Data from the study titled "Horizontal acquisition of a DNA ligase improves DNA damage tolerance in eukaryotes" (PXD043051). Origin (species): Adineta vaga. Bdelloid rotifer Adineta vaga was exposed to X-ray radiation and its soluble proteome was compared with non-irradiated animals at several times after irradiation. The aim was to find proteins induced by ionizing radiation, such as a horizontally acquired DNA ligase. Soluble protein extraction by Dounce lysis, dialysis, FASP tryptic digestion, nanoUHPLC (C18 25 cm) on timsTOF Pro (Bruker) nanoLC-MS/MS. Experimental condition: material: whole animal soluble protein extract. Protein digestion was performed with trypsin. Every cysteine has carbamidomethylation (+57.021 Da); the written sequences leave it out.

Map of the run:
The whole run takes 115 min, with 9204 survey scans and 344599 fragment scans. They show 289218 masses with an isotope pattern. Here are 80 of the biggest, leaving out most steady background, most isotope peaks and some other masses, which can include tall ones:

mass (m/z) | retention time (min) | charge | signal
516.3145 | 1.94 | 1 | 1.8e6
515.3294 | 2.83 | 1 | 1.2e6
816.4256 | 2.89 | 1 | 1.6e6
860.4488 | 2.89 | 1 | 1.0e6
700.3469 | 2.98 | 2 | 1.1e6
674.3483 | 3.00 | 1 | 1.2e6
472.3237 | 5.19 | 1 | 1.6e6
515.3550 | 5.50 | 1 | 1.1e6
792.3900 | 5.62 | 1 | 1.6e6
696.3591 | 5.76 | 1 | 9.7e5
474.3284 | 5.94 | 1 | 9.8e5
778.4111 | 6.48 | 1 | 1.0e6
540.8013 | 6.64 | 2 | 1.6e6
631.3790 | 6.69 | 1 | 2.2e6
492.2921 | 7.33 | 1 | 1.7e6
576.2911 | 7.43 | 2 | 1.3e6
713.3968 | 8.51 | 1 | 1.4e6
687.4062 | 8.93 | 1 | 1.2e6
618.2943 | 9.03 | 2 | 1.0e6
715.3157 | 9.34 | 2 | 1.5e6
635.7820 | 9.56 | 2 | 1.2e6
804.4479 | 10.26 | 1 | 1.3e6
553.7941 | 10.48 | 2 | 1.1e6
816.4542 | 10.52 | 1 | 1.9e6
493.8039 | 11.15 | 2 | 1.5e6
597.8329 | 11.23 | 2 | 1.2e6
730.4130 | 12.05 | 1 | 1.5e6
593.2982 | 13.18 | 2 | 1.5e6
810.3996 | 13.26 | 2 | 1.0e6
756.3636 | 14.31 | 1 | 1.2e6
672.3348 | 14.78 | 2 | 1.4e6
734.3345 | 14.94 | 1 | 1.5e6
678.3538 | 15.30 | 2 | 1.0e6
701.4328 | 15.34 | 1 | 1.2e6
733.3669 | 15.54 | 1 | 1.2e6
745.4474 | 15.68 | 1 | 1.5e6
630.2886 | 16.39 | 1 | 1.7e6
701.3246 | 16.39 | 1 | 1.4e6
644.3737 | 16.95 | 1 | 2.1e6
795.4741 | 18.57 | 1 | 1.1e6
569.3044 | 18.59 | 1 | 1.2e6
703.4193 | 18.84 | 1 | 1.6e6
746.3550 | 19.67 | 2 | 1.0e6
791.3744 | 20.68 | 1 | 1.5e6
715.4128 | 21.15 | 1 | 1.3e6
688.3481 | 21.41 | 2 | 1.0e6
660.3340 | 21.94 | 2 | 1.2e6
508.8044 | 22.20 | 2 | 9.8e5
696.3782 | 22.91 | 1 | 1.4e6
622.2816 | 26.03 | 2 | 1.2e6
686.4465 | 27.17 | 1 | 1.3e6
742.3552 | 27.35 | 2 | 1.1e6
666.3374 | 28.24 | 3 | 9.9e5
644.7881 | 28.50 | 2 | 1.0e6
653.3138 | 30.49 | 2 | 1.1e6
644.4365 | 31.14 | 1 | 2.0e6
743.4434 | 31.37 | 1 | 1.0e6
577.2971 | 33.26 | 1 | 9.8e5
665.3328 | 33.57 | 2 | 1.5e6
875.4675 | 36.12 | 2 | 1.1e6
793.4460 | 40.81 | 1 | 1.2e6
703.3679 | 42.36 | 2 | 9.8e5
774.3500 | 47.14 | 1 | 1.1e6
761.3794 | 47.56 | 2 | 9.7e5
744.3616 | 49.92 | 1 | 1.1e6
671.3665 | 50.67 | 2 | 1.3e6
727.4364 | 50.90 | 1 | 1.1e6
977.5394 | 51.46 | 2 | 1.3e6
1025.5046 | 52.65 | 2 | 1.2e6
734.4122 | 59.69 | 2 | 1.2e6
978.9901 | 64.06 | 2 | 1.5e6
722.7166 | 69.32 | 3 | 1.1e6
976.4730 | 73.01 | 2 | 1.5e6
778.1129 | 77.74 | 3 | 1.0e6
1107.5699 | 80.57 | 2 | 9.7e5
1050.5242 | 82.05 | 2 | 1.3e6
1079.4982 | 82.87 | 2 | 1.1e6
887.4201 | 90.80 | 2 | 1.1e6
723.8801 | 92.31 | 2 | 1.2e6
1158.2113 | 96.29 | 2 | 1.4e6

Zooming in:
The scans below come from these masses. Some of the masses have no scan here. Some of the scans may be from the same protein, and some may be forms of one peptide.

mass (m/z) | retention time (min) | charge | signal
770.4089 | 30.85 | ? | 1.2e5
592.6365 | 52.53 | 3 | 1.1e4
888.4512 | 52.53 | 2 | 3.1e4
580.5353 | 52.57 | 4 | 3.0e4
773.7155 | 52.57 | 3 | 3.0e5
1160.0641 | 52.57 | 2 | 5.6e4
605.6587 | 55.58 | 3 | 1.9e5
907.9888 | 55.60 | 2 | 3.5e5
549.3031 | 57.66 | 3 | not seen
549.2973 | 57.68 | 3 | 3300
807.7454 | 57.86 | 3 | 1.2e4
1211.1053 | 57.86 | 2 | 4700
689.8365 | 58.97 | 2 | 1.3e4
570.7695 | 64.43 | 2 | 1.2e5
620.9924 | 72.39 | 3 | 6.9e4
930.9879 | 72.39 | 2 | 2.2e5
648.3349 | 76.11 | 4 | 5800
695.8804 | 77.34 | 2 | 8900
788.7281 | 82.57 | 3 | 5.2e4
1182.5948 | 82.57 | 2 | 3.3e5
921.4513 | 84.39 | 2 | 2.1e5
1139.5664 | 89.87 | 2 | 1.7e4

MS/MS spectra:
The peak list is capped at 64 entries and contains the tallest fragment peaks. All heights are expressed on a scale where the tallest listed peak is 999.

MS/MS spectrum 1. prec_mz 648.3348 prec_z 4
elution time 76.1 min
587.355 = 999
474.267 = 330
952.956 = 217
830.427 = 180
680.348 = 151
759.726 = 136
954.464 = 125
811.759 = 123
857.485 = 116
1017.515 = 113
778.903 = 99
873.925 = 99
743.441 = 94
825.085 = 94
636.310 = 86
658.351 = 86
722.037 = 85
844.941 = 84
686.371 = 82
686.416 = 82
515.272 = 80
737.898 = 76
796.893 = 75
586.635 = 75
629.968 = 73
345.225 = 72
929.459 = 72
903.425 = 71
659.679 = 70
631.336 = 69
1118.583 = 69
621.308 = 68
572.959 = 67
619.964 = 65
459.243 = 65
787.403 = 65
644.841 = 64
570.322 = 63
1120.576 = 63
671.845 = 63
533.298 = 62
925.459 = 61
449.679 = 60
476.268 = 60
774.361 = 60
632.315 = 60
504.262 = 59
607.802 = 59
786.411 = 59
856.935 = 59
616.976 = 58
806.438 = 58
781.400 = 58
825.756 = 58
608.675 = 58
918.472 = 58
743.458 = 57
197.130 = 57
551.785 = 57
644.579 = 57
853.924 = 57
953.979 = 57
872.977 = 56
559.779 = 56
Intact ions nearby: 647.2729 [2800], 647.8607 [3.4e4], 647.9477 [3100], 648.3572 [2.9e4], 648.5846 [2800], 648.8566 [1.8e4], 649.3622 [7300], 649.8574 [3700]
Candidate sequences:
1. TGGVLDAHLVMHQLTCNGVLEGIR - 90%
Annotated peaks: [(345.225, "y3"), (474.267, "y4"), (559.779, "y10^2"), (570.322, "y5-NH3"), (587.355, "y5"), (607.802, "y11-NH3^2"), (659.679, "y17^3"), (671.845, "b13-NH3^2"), (680.348, "b13^2"), (686.416, "y6"), (743.441, "y7"), (778.903, "b15-NH3^2"), (787.403, "b15^2"), (830.427, "y23^3"), (857.485, "y8"), (952.956, "b18^2"), (1017.515, "y9"), (1118.583, "y10")]

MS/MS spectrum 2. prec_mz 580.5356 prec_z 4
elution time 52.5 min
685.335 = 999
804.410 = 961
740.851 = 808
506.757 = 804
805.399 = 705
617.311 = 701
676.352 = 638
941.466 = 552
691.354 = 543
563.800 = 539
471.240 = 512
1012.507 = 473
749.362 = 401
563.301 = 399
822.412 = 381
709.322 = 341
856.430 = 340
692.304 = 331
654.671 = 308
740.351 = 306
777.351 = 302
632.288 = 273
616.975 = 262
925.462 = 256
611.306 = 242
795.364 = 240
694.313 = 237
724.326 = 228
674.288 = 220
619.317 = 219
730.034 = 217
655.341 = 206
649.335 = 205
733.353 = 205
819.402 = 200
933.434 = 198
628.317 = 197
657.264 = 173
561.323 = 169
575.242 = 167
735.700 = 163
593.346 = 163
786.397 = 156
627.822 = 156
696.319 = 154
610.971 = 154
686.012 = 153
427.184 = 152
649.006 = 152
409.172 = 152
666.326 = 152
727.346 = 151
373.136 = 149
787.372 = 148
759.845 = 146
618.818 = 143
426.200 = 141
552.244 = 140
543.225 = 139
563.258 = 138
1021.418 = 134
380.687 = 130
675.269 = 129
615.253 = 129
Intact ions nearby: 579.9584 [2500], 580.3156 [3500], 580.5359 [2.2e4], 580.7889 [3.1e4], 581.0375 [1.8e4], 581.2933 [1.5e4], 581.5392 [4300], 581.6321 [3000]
Candidate sequences:
1. DNQIHTLQDEIAHQDETIAK - 99%
Annotated peaks: [(373.136, "int. QDE"), (471.240, "y8^2"), (506.757, "y9^2"), (561.323, "y5"), (563.301, "y10^2"), (563.800, "y10^2 13C"), (616.975, "y16^3"), (618.818, "y11-H2O^2"), (627.822, "y11^2"), (654.671, "y17^3"), (676.352, "y6"), (685.335, "y12^2"), (692.304, "b6-NH3"), (709.322, "b6"), (740.351, "y13-H2O^2"), (740.851, "y13-NH3^2"), (749.362, "y13^2"), (786.397, "y7-H2O"), (804.410, "y7"), (822.412, "b7"), (856.430, "y15^2"), (941.466, "y8"), (1012.507, "y9")]

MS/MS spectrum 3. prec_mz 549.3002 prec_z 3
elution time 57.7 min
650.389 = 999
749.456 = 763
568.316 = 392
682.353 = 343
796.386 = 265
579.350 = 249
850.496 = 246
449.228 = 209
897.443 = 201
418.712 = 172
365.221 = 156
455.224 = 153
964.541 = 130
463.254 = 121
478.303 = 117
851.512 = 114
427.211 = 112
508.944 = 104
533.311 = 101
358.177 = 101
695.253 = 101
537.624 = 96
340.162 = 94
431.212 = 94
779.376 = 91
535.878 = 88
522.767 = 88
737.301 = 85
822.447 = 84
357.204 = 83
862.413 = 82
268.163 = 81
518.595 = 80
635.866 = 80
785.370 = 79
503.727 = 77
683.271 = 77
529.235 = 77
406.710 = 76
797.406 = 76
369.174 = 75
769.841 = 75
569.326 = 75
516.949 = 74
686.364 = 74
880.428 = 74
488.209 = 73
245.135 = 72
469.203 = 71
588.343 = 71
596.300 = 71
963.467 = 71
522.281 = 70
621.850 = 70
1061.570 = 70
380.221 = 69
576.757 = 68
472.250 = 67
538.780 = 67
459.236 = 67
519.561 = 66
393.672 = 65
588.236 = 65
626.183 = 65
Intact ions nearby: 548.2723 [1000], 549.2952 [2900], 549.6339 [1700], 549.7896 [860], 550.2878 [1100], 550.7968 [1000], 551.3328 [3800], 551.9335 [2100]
Candidate sequences:
1. NKDPINNTVATLFAK - 99%
Annotated peaks: [(340.162, "b3-H2O"), (358.177, "b3"), (365.221, "y3"), (449.228, "b8^2"), (455.224, "b4"), (478.303, "y4"), (568.316, "b5"), (579.350, "y5"), (635.866, "y12-H2O^2"), (650.389, "y6"), (682.353, "b6"), (749.456, "y7"), (779.376, "b7-NH3"), (796.386, "b7"), (850.496, "y8"), (880.428, "b8-NH3"), (897.443, "b8"), (964.541, "y9"), (1061.570, "y10-NH3")]

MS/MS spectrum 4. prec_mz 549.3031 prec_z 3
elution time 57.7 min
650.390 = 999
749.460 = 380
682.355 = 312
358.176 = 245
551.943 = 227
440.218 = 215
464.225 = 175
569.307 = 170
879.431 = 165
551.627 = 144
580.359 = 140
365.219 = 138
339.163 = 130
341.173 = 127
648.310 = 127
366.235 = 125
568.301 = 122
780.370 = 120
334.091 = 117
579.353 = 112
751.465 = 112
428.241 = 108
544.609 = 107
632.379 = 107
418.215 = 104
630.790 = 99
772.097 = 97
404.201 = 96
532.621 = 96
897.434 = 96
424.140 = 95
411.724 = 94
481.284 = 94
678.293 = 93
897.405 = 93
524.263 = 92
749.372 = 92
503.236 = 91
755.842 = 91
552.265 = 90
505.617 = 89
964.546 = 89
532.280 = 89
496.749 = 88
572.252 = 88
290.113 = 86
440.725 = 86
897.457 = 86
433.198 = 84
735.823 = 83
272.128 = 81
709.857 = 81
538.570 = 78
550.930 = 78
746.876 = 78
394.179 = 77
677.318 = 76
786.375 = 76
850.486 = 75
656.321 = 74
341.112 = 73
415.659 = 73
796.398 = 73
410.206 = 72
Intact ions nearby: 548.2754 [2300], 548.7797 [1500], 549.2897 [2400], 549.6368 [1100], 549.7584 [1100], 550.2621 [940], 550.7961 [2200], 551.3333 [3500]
Same precursor as scan 3 and at about the same time. The peaks in common include scan 3's b3, b6, b7, y3, y5, y6, y7 and y9.
Candidate sequences:
1. NKDPINNTVATLFAK - 99%
Annotated peaks: [(358.176, "b3"), (365.219, "y3"), (440.218, "b8-H2O^2"), (579.353, "y5"), (632.379, "y6-H2O"), (650.390, "y6"), (682.355, "b6"), (749.460, "y7"), (796.398, "b7"), (879.431, "b8-H2O"), (964.546, "y9")]

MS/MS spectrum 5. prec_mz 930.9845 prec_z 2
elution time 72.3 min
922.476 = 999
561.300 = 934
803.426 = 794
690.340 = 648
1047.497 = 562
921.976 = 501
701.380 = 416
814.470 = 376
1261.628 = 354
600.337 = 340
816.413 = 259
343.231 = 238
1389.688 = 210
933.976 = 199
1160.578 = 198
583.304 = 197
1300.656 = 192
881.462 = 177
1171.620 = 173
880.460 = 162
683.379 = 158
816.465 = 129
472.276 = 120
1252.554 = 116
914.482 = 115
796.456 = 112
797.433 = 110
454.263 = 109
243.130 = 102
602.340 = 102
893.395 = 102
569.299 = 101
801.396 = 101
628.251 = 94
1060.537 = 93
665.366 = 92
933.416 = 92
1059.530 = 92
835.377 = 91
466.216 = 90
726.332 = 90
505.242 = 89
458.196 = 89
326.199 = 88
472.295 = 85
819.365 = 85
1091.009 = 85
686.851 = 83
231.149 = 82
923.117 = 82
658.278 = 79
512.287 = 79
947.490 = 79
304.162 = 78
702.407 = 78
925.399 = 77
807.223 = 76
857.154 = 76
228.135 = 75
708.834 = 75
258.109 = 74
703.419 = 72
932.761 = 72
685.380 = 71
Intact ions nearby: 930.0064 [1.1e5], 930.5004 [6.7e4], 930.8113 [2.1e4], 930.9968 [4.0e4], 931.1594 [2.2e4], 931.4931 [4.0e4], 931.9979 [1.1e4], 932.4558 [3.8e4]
Candidate sequences:
1. TKLEQTLDELEGSLER - 50%
2. TKLEQTLDEIEGSLER - 50%
Leucine and isoleucine cannot be told apart here.
Annotated peaks, taking the likeliest candidate: [(258.109, "int. EQ"), (304.162, "y2"), (343.231, "b3"), (454.263, "b4-H2O"), (472.276, "b4"), (561.300, "y5"), (583.304, "b5-NH3"), (600.337, "b5"), (683.379, "b6-H2O"), (690.340, "y6"), (701.380, "b6"), (796.456, "b7-H2O"), (797.433, "b7-NH3"), (803.426, "y7"), (814.470, "b7"), (816.413, "y14^2"), (880.460, "y15^2"), (921.976, "prec-H2O^2"), (922.476, "prec-NH3^2"), (1047.497, "y9"), (1160.578, "y10"), (1171.620, "b10"), (1261.628, "y11"), (1300.656, "b11"), (1389.688, "y12")]

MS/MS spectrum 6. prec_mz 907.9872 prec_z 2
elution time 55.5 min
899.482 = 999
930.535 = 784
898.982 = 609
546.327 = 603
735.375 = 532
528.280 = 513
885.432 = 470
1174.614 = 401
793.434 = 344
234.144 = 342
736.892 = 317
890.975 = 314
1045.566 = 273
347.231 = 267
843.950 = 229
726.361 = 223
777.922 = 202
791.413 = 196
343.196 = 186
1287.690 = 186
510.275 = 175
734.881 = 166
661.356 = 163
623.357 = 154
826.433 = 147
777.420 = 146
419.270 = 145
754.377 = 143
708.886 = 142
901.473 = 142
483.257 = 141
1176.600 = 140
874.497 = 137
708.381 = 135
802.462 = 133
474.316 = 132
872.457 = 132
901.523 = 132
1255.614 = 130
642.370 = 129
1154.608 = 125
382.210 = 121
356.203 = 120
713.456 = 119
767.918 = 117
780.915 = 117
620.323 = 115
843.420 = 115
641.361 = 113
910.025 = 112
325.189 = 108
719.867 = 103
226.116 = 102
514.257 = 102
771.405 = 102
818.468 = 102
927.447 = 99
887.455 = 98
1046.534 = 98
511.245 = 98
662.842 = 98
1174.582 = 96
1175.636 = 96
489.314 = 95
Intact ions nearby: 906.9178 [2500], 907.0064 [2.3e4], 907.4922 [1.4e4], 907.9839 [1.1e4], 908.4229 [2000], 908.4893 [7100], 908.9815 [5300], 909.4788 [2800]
Candidate sequences:
1. AGTLGQLEDLRDQALSK - 99%
Annotated peaks: [(234.144, "y2"), (325.189, "b4-H2O"), (343.196, "b4"), (347.231, "y3"), (382.210, "b5-H2O"), (510.275, "b6-H2O"), (511.245, "b6-NH3"), (528.280, "b6"), (546.327, "y5"), (623.357, "b7-H2O"), (641.361, "b7"), (661.356, "y6"), (708.381, "y12^2"), (708.886, "y12^2 13C"), (726.361, "b14-NH3^2"), (734.881, "b14^2"), (736.892, "y13^2"), (791.413, "b15^2"), (793.434, "y14^2"), (826.433, "b16-NH3^2"), (843.950, "y15^2"), (872.457, "y16^2"), (885.432, "b9"), (898.982, "prec-H2O^2"), (899.482, "prec-NH3^2"), (930.535, "y8"), (1045.566, "y9"), (1154.608, "b11"), (1174.614, "y10"), (1287.690, "y11")]

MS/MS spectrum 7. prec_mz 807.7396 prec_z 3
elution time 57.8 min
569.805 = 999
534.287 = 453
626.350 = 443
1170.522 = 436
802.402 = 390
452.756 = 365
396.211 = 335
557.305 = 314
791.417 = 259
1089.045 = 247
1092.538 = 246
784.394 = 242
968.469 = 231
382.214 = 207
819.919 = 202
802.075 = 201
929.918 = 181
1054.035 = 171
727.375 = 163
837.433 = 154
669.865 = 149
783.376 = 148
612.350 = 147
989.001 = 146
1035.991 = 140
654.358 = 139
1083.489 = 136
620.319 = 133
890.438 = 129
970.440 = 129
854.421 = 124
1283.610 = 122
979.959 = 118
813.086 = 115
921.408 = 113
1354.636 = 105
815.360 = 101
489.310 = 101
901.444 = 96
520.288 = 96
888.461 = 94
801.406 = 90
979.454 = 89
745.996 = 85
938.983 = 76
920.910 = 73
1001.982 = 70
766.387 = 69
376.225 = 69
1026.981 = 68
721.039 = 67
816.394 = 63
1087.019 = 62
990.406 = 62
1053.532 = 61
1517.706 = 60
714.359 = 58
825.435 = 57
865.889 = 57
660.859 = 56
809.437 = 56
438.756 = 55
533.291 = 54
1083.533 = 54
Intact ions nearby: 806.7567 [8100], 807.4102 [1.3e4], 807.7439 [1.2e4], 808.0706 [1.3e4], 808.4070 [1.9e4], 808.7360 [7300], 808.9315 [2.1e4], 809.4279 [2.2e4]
Candidate sequences:
1. RTEVAPHLYAISDNAYSNMLR - 99%
Annotated peaks: [(396.211, "b7^2"), (452.756, "b8^2"), (533.291, "y4"), (534.287, "b9^2"), (557.305, "b5"), (569.805, "b10^2"), (620.319, "y5"), (626.350, "b11^2"), (654.358, "b6"), (660.859, "b12-H2O^2"), (669.865, "b12^2"), (727.375, "b13^2"), (783.376, "y6"), (784.394, "b14^2"), (791.417, "b7"), (802.075, "prec-NH3^3"), (802.402, "prec-NH3^3 13C"), (819.919, "b15^2"), (854.421, "y7"), (901.444, "b16^2"), (968.469, "y8"), (1001.982, "b18^2"), (1083.489, "y9"), (1170.522, "y10"), (1283.610, "y11"), (1354.636, "y12"), (1517.706, "y13")]

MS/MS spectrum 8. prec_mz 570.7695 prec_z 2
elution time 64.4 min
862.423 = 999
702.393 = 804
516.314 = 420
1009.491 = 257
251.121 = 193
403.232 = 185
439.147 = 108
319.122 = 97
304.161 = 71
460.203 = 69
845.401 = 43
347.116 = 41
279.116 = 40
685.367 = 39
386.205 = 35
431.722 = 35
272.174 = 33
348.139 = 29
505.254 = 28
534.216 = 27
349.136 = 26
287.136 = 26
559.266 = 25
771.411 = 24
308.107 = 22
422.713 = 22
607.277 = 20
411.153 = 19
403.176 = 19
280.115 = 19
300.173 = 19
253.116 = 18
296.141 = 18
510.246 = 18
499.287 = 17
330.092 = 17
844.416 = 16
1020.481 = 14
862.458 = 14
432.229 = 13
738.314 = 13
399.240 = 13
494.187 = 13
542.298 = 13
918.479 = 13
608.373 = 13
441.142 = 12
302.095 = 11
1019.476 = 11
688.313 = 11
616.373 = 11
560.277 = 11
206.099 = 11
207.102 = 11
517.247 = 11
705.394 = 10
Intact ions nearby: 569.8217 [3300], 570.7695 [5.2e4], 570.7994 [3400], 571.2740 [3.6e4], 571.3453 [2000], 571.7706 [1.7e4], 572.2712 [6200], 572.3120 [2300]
Candidate sequences:
1. MFCWLVER - 99%
Annotated peaks: [(251.121, "a2"), (272.174, "int. WL-CO"), (279.116, "b2"), (287.136, "y2-NH3"), (300.173, "int. WL"), (304.161, "y2"), (308.107, "int. FC"), (319.122, "int. CW-CO"), (347.116, "int. CW"), (386.205, "y3-NH3"), (399.240, "int. WLV"), (403.232, "y3"), (411.153, "a3"), (422.713, "y6-H2O^2"), (439.147, "b3"), (460.203, "int. CWL"), (494.187, "int. FCW"), (499.287, "y4-NH3"), (505.254, "y7^2"), (516.314, "y4"), (559.266, "int. CWLV"), (685.367, "y5-NH3"), (702.393, "y5"), (738.314, "b5"), (844.416, "y6-H2O"), (845.401, "y6-NH3"), (862.423, "y6"), (1009.491, "y7")]

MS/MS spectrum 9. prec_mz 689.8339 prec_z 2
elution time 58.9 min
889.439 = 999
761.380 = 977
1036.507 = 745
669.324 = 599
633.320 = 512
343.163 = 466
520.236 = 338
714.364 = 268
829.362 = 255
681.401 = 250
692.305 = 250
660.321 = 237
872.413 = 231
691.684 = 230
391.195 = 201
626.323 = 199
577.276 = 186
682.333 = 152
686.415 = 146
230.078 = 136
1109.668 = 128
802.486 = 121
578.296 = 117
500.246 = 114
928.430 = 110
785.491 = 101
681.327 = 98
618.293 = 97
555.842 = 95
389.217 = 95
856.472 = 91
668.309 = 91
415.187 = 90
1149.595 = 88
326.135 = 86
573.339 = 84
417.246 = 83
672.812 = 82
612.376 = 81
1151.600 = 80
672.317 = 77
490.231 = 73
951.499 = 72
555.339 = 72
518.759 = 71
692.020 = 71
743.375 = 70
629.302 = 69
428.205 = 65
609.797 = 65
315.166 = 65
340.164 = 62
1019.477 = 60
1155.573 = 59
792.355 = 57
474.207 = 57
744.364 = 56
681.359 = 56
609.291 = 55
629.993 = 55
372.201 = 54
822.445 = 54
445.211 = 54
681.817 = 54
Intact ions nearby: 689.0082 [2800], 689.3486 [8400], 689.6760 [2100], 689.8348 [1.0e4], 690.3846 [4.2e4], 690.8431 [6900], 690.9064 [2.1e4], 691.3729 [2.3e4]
Candidate sequences:
1. NDLFQQLESER - 50%
2. NDIFQQLESER - 50%
Leucine and isoleucine cannot be told apart here.
Annotated peaks, taking the likeliest candidate: [(230.078, "b2"), (315.166, "a3"), (326.135, "b3-NH3"), (343.163, "b3"), (391.195, "y3"), (490.231, "b4"), (518.759, "y8^2"), (520.236, "y4"), (618.293, "b5"), (633.320, "y5"), (681.327, "prec-NH3^2"), (743.375, "y6-H2O"), (761.380, "y6"), (872.413, "y7-NH3"), (889.439, "y7"), (1019.477, "y8-NH3"), (1036.507, "y8"), (1149.595, "y9")]
Probable second peptide in the scan: QAAPNIVIALAGNK (2+), giving y4 389.217, y6 573.339, y8 785.491, y11 1109.668

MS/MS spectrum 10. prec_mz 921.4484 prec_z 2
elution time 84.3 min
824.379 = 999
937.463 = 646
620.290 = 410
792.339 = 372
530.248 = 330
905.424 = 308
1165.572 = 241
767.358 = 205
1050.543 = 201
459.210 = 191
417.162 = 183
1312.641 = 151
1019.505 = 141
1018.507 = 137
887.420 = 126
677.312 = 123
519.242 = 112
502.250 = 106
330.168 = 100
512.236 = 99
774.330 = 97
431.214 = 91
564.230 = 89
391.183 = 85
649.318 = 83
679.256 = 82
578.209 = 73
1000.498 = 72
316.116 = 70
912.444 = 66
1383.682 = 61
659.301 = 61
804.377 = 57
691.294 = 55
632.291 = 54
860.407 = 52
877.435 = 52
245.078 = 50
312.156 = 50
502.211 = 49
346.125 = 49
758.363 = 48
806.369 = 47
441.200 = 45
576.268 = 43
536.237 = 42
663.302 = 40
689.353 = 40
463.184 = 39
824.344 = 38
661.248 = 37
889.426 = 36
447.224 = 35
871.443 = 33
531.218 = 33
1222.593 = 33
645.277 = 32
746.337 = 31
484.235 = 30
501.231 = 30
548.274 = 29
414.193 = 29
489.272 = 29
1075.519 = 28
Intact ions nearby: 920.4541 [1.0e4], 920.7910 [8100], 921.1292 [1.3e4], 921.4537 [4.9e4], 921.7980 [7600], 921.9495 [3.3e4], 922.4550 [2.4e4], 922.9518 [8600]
Candidate sequences:
1. LTDEAFDILGFTQDEK - 99%
Annotated peaks: [(245.078, "int. DE"), (312.156, "b3-H2O"), (316.116, "int. DEA"), (330.168, "b3"), (346.125, "int. TDE"), (391.183, "y3"), (417.162, "int. TDEA"), (431.214, "a4"), (441.200, "b4-H2O"), (447.224, "int. AFDI"), (459.210, "b4"), (463.184, "int. DEAF"), (489.272, "int. FDIL"), (501.231, "y4-H2O"), (502.211, "y4-NH3"), (502.250, "a5"), (512.236, "b5-H2O"), (519.242, "y4"), (530.248, "b5"), (620.290, "y5"), (649.318, "a6"), (659.301, "b6-H2O"), (677.312, "b6"), (767.358, "y6"), (774.330, "b7-H2O"), (792.339, "b7"), (806.369, "y7-H2O"), (824.379, "y7"), (877.435, "a8"), (887.420, "b8-H2O"), (905.424, "b8"), (912.444, "prec-H2O^2"), (937.463, "y8"), (1000.498, "b9-H2O"), (1018.507, "b9"), (1019.505, "b9 13C"), (1050.543, "y9"), (1075.519, "b10"), (1165.572, "y10"), (1222.593, "b11"), (1312.641, "y11"), (1383.682, "y12")]

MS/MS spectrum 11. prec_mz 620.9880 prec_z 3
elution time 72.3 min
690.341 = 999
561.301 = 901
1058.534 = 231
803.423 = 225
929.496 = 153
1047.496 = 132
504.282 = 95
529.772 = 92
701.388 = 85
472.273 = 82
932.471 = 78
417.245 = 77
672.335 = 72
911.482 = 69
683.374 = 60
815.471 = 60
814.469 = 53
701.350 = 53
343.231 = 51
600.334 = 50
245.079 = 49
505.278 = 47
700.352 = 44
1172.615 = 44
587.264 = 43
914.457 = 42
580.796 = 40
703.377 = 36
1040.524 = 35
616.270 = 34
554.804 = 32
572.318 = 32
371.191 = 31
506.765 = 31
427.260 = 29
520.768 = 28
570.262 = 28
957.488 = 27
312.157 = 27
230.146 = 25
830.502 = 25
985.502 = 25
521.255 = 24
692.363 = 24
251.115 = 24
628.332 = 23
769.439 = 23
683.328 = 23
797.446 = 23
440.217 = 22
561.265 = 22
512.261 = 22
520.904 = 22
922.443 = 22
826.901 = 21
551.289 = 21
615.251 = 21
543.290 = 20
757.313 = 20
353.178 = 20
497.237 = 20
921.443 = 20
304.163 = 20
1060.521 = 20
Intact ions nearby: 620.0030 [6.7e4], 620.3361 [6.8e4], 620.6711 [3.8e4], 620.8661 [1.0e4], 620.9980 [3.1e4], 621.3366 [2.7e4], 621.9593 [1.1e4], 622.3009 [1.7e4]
Candidate sequences:
1. TKLEQTLDELEGSLER - 50%
2. TKLEQTLDEIEGSLER - 50%
Leucine and isoleucine cannot be told apart here.
Annotated peaks, taking the likeliest candidate: [(230.146, "b2"), (245.079, "int. DE"), (304.163, "y2"), (343.231, "b3"), (371.191, "int. LEQ"), (417.245, "y3"), (472.273, "b4"), (504.282, "y4"), (520.768, "b9-H2O^2"), (521.255, "b9-NH3^2"), (529.772, "b9^2"), (543.290, "y5-H2O"), (561.301, "y5"), (580.796, "y10^2"), (600.334, "b5"), (672.335, "y6-H2O"), (683.374, "b6-H2O"), (690.341, "y6"), (701.388, "b6"), (797.446, "b7-NH3"), (803.423, "y7"), (814.469, "b7"), (911.482, "b8-H2O"), (914.457, "y8-H2O"), (929.496, "b8"), (932.471, "y8"), (1040.524, "b9-H2O"), (1047.496, "y9"), (1058.534, "b9")]

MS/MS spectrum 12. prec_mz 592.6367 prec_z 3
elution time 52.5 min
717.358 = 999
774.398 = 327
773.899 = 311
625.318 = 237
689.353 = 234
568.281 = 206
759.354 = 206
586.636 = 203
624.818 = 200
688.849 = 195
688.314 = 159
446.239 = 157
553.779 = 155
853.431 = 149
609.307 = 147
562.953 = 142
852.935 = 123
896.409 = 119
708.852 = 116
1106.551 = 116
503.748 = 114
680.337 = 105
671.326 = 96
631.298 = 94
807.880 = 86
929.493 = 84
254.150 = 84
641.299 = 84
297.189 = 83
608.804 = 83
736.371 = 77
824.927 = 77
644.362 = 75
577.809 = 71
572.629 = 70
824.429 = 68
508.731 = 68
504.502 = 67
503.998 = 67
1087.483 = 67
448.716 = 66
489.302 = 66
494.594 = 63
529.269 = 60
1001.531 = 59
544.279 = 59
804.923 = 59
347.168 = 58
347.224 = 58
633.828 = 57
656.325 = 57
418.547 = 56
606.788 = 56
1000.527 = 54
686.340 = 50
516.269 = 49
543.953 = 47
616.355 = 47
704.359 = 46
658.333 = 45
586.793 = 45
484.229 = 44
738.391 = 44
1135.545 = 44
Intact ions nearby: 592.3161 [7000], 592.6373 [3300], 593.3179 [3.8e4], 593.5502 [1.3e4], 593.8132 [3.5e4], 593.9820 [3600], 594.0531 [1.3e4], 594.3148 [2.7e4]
Candidate sequences:
1. AGTLGQLEDMRDAALSK - 99%
Annotated peaks: [(347.224, "y3"), (446.239, "y8^2"), (489.302, "y5"), (503.748, "y9^2"), (516.269, "y14^3"), (568.281, "y10^2"), (586.636, "prec-H2O^3"), (586.793, "b11^2"), (624.818, "y11^2"), (625.318, "y11^2 13C"), (680.337, "y12-NH3^2"), (688.849, "y12^2"), (689.353, "y12^2 13C"), (708.852, "y13-NH3^2"), (717.358, "y13^2"), (773.899, "y14^2"), (774.398, "y14^2 13C"), (824.429, "y15^2"), (824.927, "y15^2 13C"), (852.935, "y16^2"), (853.431, "y16^2 13C"), (1135.545, "y10")]
Probable second peptide in the scan: FLVHFIGDAHQPLHAGFHGDR (4+), giving y3 347.168, y4 484.229, y5 631.298, b5 644.362, y6 688.314, y7 759.354, y8 896.409, b8 929.493, b9 1000.527, y10 1106.551

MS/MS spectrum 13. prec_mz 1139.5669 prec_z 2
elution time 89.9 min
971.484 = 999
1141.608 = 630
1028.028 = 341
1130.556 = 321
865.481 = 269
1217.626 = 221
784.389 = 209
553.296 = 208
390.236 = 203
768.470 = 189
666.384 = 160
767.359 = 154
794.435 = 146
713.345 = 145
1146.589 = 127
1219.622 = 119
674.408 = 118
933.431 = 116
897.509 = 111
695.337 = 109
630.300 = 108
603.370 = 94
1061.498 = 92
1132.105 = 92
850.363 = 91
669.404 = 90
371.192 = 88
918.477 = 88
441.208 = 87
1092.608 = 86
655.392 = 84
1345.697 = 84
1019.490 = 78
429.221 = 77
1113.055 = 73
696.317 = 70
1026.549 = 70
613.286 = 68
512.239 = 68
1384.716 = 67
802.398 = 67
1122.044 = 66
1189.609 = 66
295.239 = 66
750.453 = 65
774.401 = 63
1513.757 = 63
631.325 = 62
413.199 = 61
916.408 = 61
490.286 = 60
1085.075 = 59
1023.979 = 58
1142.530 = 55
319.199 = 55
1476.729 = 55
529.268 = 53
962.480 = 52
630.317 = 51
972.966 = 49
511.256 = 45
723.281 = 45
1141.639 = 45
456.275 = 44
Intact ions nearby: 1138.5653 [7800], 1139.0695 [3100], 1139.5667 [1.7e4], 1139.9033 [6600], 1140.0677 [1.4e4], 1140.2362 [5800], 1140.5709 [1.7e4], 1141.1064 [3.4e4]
Candidate sequences:
1. QLESATTAMQADLDEALTELK - 99%
Annotated peaks: [(371.192, "b3"), (490.286, "y4"), (511.256, "b5-H2O"), (512.239, "b5-NH3"), (529.268, "b5"), (603.370, "y5"), (613.286, "b6-NH3"), (630.317, "b6"), (674.408, "y6"), (713.345, "b7-H2O"), (774.401, "a8"), (784.389, "b8-H2O"), (802.398, "b8"), (916.408, "b9-NH3"), (918.477, "y8"), (933.431, "b9"), (1061.498, "b10"), (1130.556, "prec-H2O^2"), (1146.589, "y10"), (1217.626, "y11"), (1345.697, "y12"), (1476.729, "y13")]

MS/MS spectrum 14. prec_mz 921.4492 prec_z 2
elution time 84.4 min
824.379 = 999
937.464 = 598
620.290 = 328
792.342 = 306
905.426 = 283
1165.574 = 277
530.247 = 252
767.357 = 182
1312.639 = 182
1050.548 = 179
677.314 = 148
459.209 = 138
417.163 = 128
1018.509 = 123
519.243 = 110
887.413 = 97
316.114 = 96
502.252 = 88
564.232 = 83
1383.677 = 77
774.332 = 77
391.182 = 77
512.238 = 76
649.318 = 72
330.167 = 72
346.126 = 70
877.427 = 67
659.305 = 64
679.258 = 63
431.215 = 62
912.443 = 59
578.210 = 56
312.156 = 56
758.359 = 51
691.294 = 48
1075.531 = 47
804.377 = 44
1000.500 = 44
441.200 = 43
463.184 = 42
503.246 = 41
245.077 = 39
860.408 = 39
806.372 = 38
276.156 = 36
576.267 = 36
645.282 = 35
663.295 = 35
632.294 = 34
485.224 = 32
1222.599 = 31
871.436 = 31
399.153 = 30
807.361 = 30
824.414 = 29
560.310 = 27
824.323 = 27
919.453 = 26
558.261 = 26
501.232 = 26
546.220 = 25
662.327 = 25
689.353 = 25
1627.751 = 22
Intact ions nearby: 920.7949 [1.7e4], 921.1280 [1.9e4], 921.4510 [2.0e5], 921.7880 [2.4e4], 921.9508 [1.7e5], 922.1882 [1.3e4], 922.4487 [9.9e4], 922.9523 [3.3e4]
The same precursor as scan 10 and at about the same time. Shared peaks include scan 10's y5, y6, y7, y8, y9, y10, y11 and y12.
Candidate sequences:
1. LTDEAFDILGFTQDEK - 99%
Annotated peaks: [(245.077, "int. DE"), (276.156, "y2"), (312.156, "b3-H2O"), (316.114, "int. DEA"), (330.167, "b3"), (346.126, "int. TDE"), (391.182, "y3"), (417.163, "int. TDEA"), (431.215, "a4"), (441.200, "b4-H2O"), (459.209, "b4"), (463.184, "int. DEAF"), (501.232, "y4-H2O"), (502.252, "a5"), (512.238, "b5-H2O"), (519.243, "y4"), (530.247, "b5"), (620.290, "y5"), (649.318, "a6"), (659.305, "b6-H2O"), (677.314, "b6"), (767.357, "y6"), (774.332, "b7-H2O"), (792.342, "b7"), (806.372, "y7-H2O"), (824.379, "y7"), (877.427, "a8"), (887.413, "b8-H2O"), (905.426, "b8"), (912.443, "prec-H2O^2"), (919.453, "y8-H2O"), (937.464, "y8"), (1000.500, "b9-H2O"), (1018.509, "b9"), (1050.548, "y9"), (1075.531, "b10"), (1165.574, "y10"), (1222.599, "b11"), (1312.639, "y11"), (1383.677, "y12"), (1627.751, "y14")]

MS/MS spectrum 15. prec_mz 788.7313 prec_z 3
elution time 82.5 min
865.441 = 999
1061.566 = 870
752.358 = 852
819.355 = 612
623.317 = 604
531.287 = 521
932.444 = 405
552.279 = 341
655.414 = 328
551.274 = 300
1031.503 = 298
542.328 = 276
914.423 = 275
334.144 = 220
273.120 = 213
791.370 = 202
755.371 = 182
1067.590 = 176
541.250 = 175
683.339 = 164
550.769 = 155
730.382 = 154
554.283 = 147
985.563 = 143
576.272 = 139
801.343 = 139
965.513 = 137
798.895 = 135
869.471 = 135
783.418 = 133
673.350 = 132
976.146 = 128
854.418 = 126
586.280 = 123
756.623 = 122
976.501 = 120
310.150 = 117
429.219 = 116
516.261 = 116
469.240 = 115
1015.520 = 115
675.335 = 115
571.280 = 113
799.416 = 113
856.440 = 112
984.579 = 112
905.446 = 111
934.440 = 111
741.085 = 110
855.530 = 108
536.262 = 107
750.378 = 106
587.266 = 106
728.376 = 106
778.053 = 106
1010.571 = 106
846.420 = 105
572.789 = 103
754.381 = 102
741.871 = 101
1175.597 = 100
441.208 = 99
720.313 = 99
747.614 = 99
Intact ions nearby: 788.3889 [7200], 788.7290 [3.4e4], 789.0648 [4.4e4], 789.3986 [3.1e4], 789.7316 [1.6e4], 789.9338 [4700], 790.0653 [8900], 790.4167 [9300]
Candidate sequences:
1. TMTLEDQIVSANPVLEAYGNAK - 99%
Annotated peaks: [(273.120, "int. SAN"), (334.144, "b3"), (429.219, "b4-H2O"), (531.287, "y10^2"), (552.279, "y5"), (576.272, "b5"), (623.317, "y6"), (752.358, "y7"), (801.343, "b7-H2O"), (819.355, "b7"), (865.441, "y8"), (914.423, "b8-H2O"), (932.444, "b8"), (1031.503, "b9"), (1061.566, "y10"), (1175.597, "y11")]

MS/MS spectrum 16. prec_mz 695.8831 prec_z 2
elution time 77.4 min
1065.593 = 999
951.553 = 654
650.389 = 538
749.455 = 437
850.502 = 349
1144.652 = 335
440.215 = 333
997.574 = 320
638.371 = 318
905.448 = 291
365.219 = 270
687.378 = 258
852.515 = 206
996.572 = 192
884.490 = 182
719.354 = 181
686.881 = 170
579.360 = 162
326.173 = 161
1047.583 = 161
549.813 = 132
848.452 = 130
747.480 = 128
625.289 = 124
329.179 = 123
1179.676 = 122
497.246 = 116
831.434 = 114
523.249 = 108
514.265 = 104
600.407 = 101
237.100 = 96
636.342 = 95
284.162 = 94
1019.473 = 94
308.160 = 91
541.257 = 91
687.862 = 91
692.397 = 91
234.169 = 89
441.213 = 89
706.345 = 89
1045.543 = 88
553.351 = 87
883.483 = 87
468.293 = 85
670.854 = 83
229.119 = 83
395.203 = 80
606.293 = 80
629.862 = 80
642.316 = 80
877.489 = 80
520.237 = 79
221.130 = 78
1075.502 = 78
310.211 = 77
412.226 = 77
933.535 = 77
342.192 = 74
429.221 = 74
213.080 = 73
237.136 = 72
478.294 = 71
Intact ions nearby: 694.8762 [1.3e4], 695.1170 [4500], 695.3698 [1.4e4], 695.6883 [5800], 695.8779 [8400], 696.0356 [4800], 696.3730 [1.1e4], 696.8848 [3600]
Candidate sequences:
1. DPINTTVATLFAK - 99%
Annotated peaks: [(308.160, "b3-H2O"), (326.173, "b3"), (365.219, "y3"), (440.215, "b4"), (478.294, "y4"), (523.249, "b5-H2O"), (541.257, "b5"), (579.360, "y5"), (625.289, "b6-NH3"), (629.862, "y12-NH3^2"), (638.371, "y12^2"), (642.316, "b6"), (650.389, "y6"), (686.881, "prec-H2O^2"), (687.378, "prec-NH3^2"), (749.455, "y7"), (850.502, "y8"), (933.535, "y9-H2O"), (951.553, "y9"), (1047.583, "y10-H2O"), (1065.593, "y10")]

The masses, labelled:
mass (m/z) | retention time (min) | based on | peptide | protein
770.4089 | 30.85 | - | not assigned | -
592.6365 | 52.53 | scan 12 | AGTLGQLEDMRDAALSK | a variant or close relative of Myosin heavy chain (A0A814KYG7)
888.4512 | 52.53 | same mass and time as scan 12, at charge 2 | AGTLGQLEDMRDAALSK | a variant or close relative of Myosin heavy chain (A0A814KYG7)
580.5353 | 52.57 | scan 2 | DNQIHTLQDEIAHQDETIAK | a variant or close relative of Myosin heavy chain (A0A814KYG7)
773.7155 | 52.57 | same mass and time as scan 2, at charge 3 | DNQIHTLQDEIAHQDETIAK | a variant or close relative of Myosin heavy chain (A0A814KYG7)
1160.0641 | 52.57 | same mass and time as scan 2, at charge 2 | DNQIHTLQDEIAHQDETIAK | a variant or close relative of Myosin heavy chain (A0A814KYG7)
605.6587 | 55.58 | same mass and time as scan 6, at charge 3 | AGTLGQLEDLRDQALSK | a variant or close relative of Myosin heavy chain (A0A814KYG7)
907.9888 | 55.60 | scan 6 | AGTLGQLEDLRDQALSK | a variant or close relative of Myosin heavy chain (A0A814KYG7)
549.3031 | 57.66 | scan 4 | NKDPINNTVATLFAK | a variant or close relative of Myosin heavy chain (A0A814KYG7)
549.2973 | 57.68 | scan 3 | NKDPINNTVATLFAK | a variant or close relative of Myosin heavy chain (A0A814KYG7)
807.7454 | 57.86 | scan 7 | RTEVAPHLYAISDNAYSNMLR | a variant or close relative of Myosin heavy chain (A0A814KYG7)
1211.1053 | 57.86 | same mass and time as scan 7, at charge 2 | RTEVAPHLYAISDNAYSNMLR | a variant or close relative of Myosin heavy chain (A0A814KYG7)
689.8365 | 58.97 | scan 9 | NDLFQQLESER (I or L uncertain) | a variant or close relative of Myosin heavy chain (A0A814KYG7)
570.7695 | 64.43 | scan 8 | MFCWLVER | a variant or close relative of Myosin heavy chain (A0A814KYG7)
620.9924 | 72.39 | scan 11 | TKLEQTLDELEGSLER (I or L uncertain) | a variant or close relative of Myosin heavy chain (A0A814KYG7)
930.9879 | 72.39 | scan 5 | TKLEQTLDELEGSLER (I or L uncertain) | a variant or close relative of Myosin heavy chain (A0A814KYG7)
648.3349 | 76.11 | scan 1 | TGGVLDAHLVMHQLTCNGVLEGIR | a variant or close relative of Myosin heavy chain (A0A814KYG7)
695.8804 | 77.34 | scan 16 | DPINTTVATLFAK | a variant or close relative of Myosin heavy chain (A0A814KYG7)
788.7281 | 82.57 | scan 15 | TMTLEDQIVSANPVLEAYGNAK | a variant or close relative of Myosin heavy chain (A0A814KYG7)
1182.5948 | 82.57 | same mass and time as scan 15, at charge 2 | TMTLEDQIVSANPVLEAYGNAK | a variant or close relative of Myosin heavy chain (A0A814KYG7)
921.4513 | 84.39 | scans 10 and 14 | LTDEAFDILGFTQDEK | a variant or close relative of Myosin heavy chain (A0A814KYG7)
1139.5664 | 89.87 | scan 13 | QLESATTAMQADLDEALTELK | a variant or close relative of Myosin heavy chain (A0A814KYG7)

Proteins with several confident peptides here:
- Scans 1, 2, 3, 4, 5, 6, 7, 8, 9, 10, 11, 12, 13, 14, 15 and 16: 13 peptides of Myosin heavy chain (EDS130_LOCUS17796, A0A814KYG7, Adineta ricciae) or of its close relatives.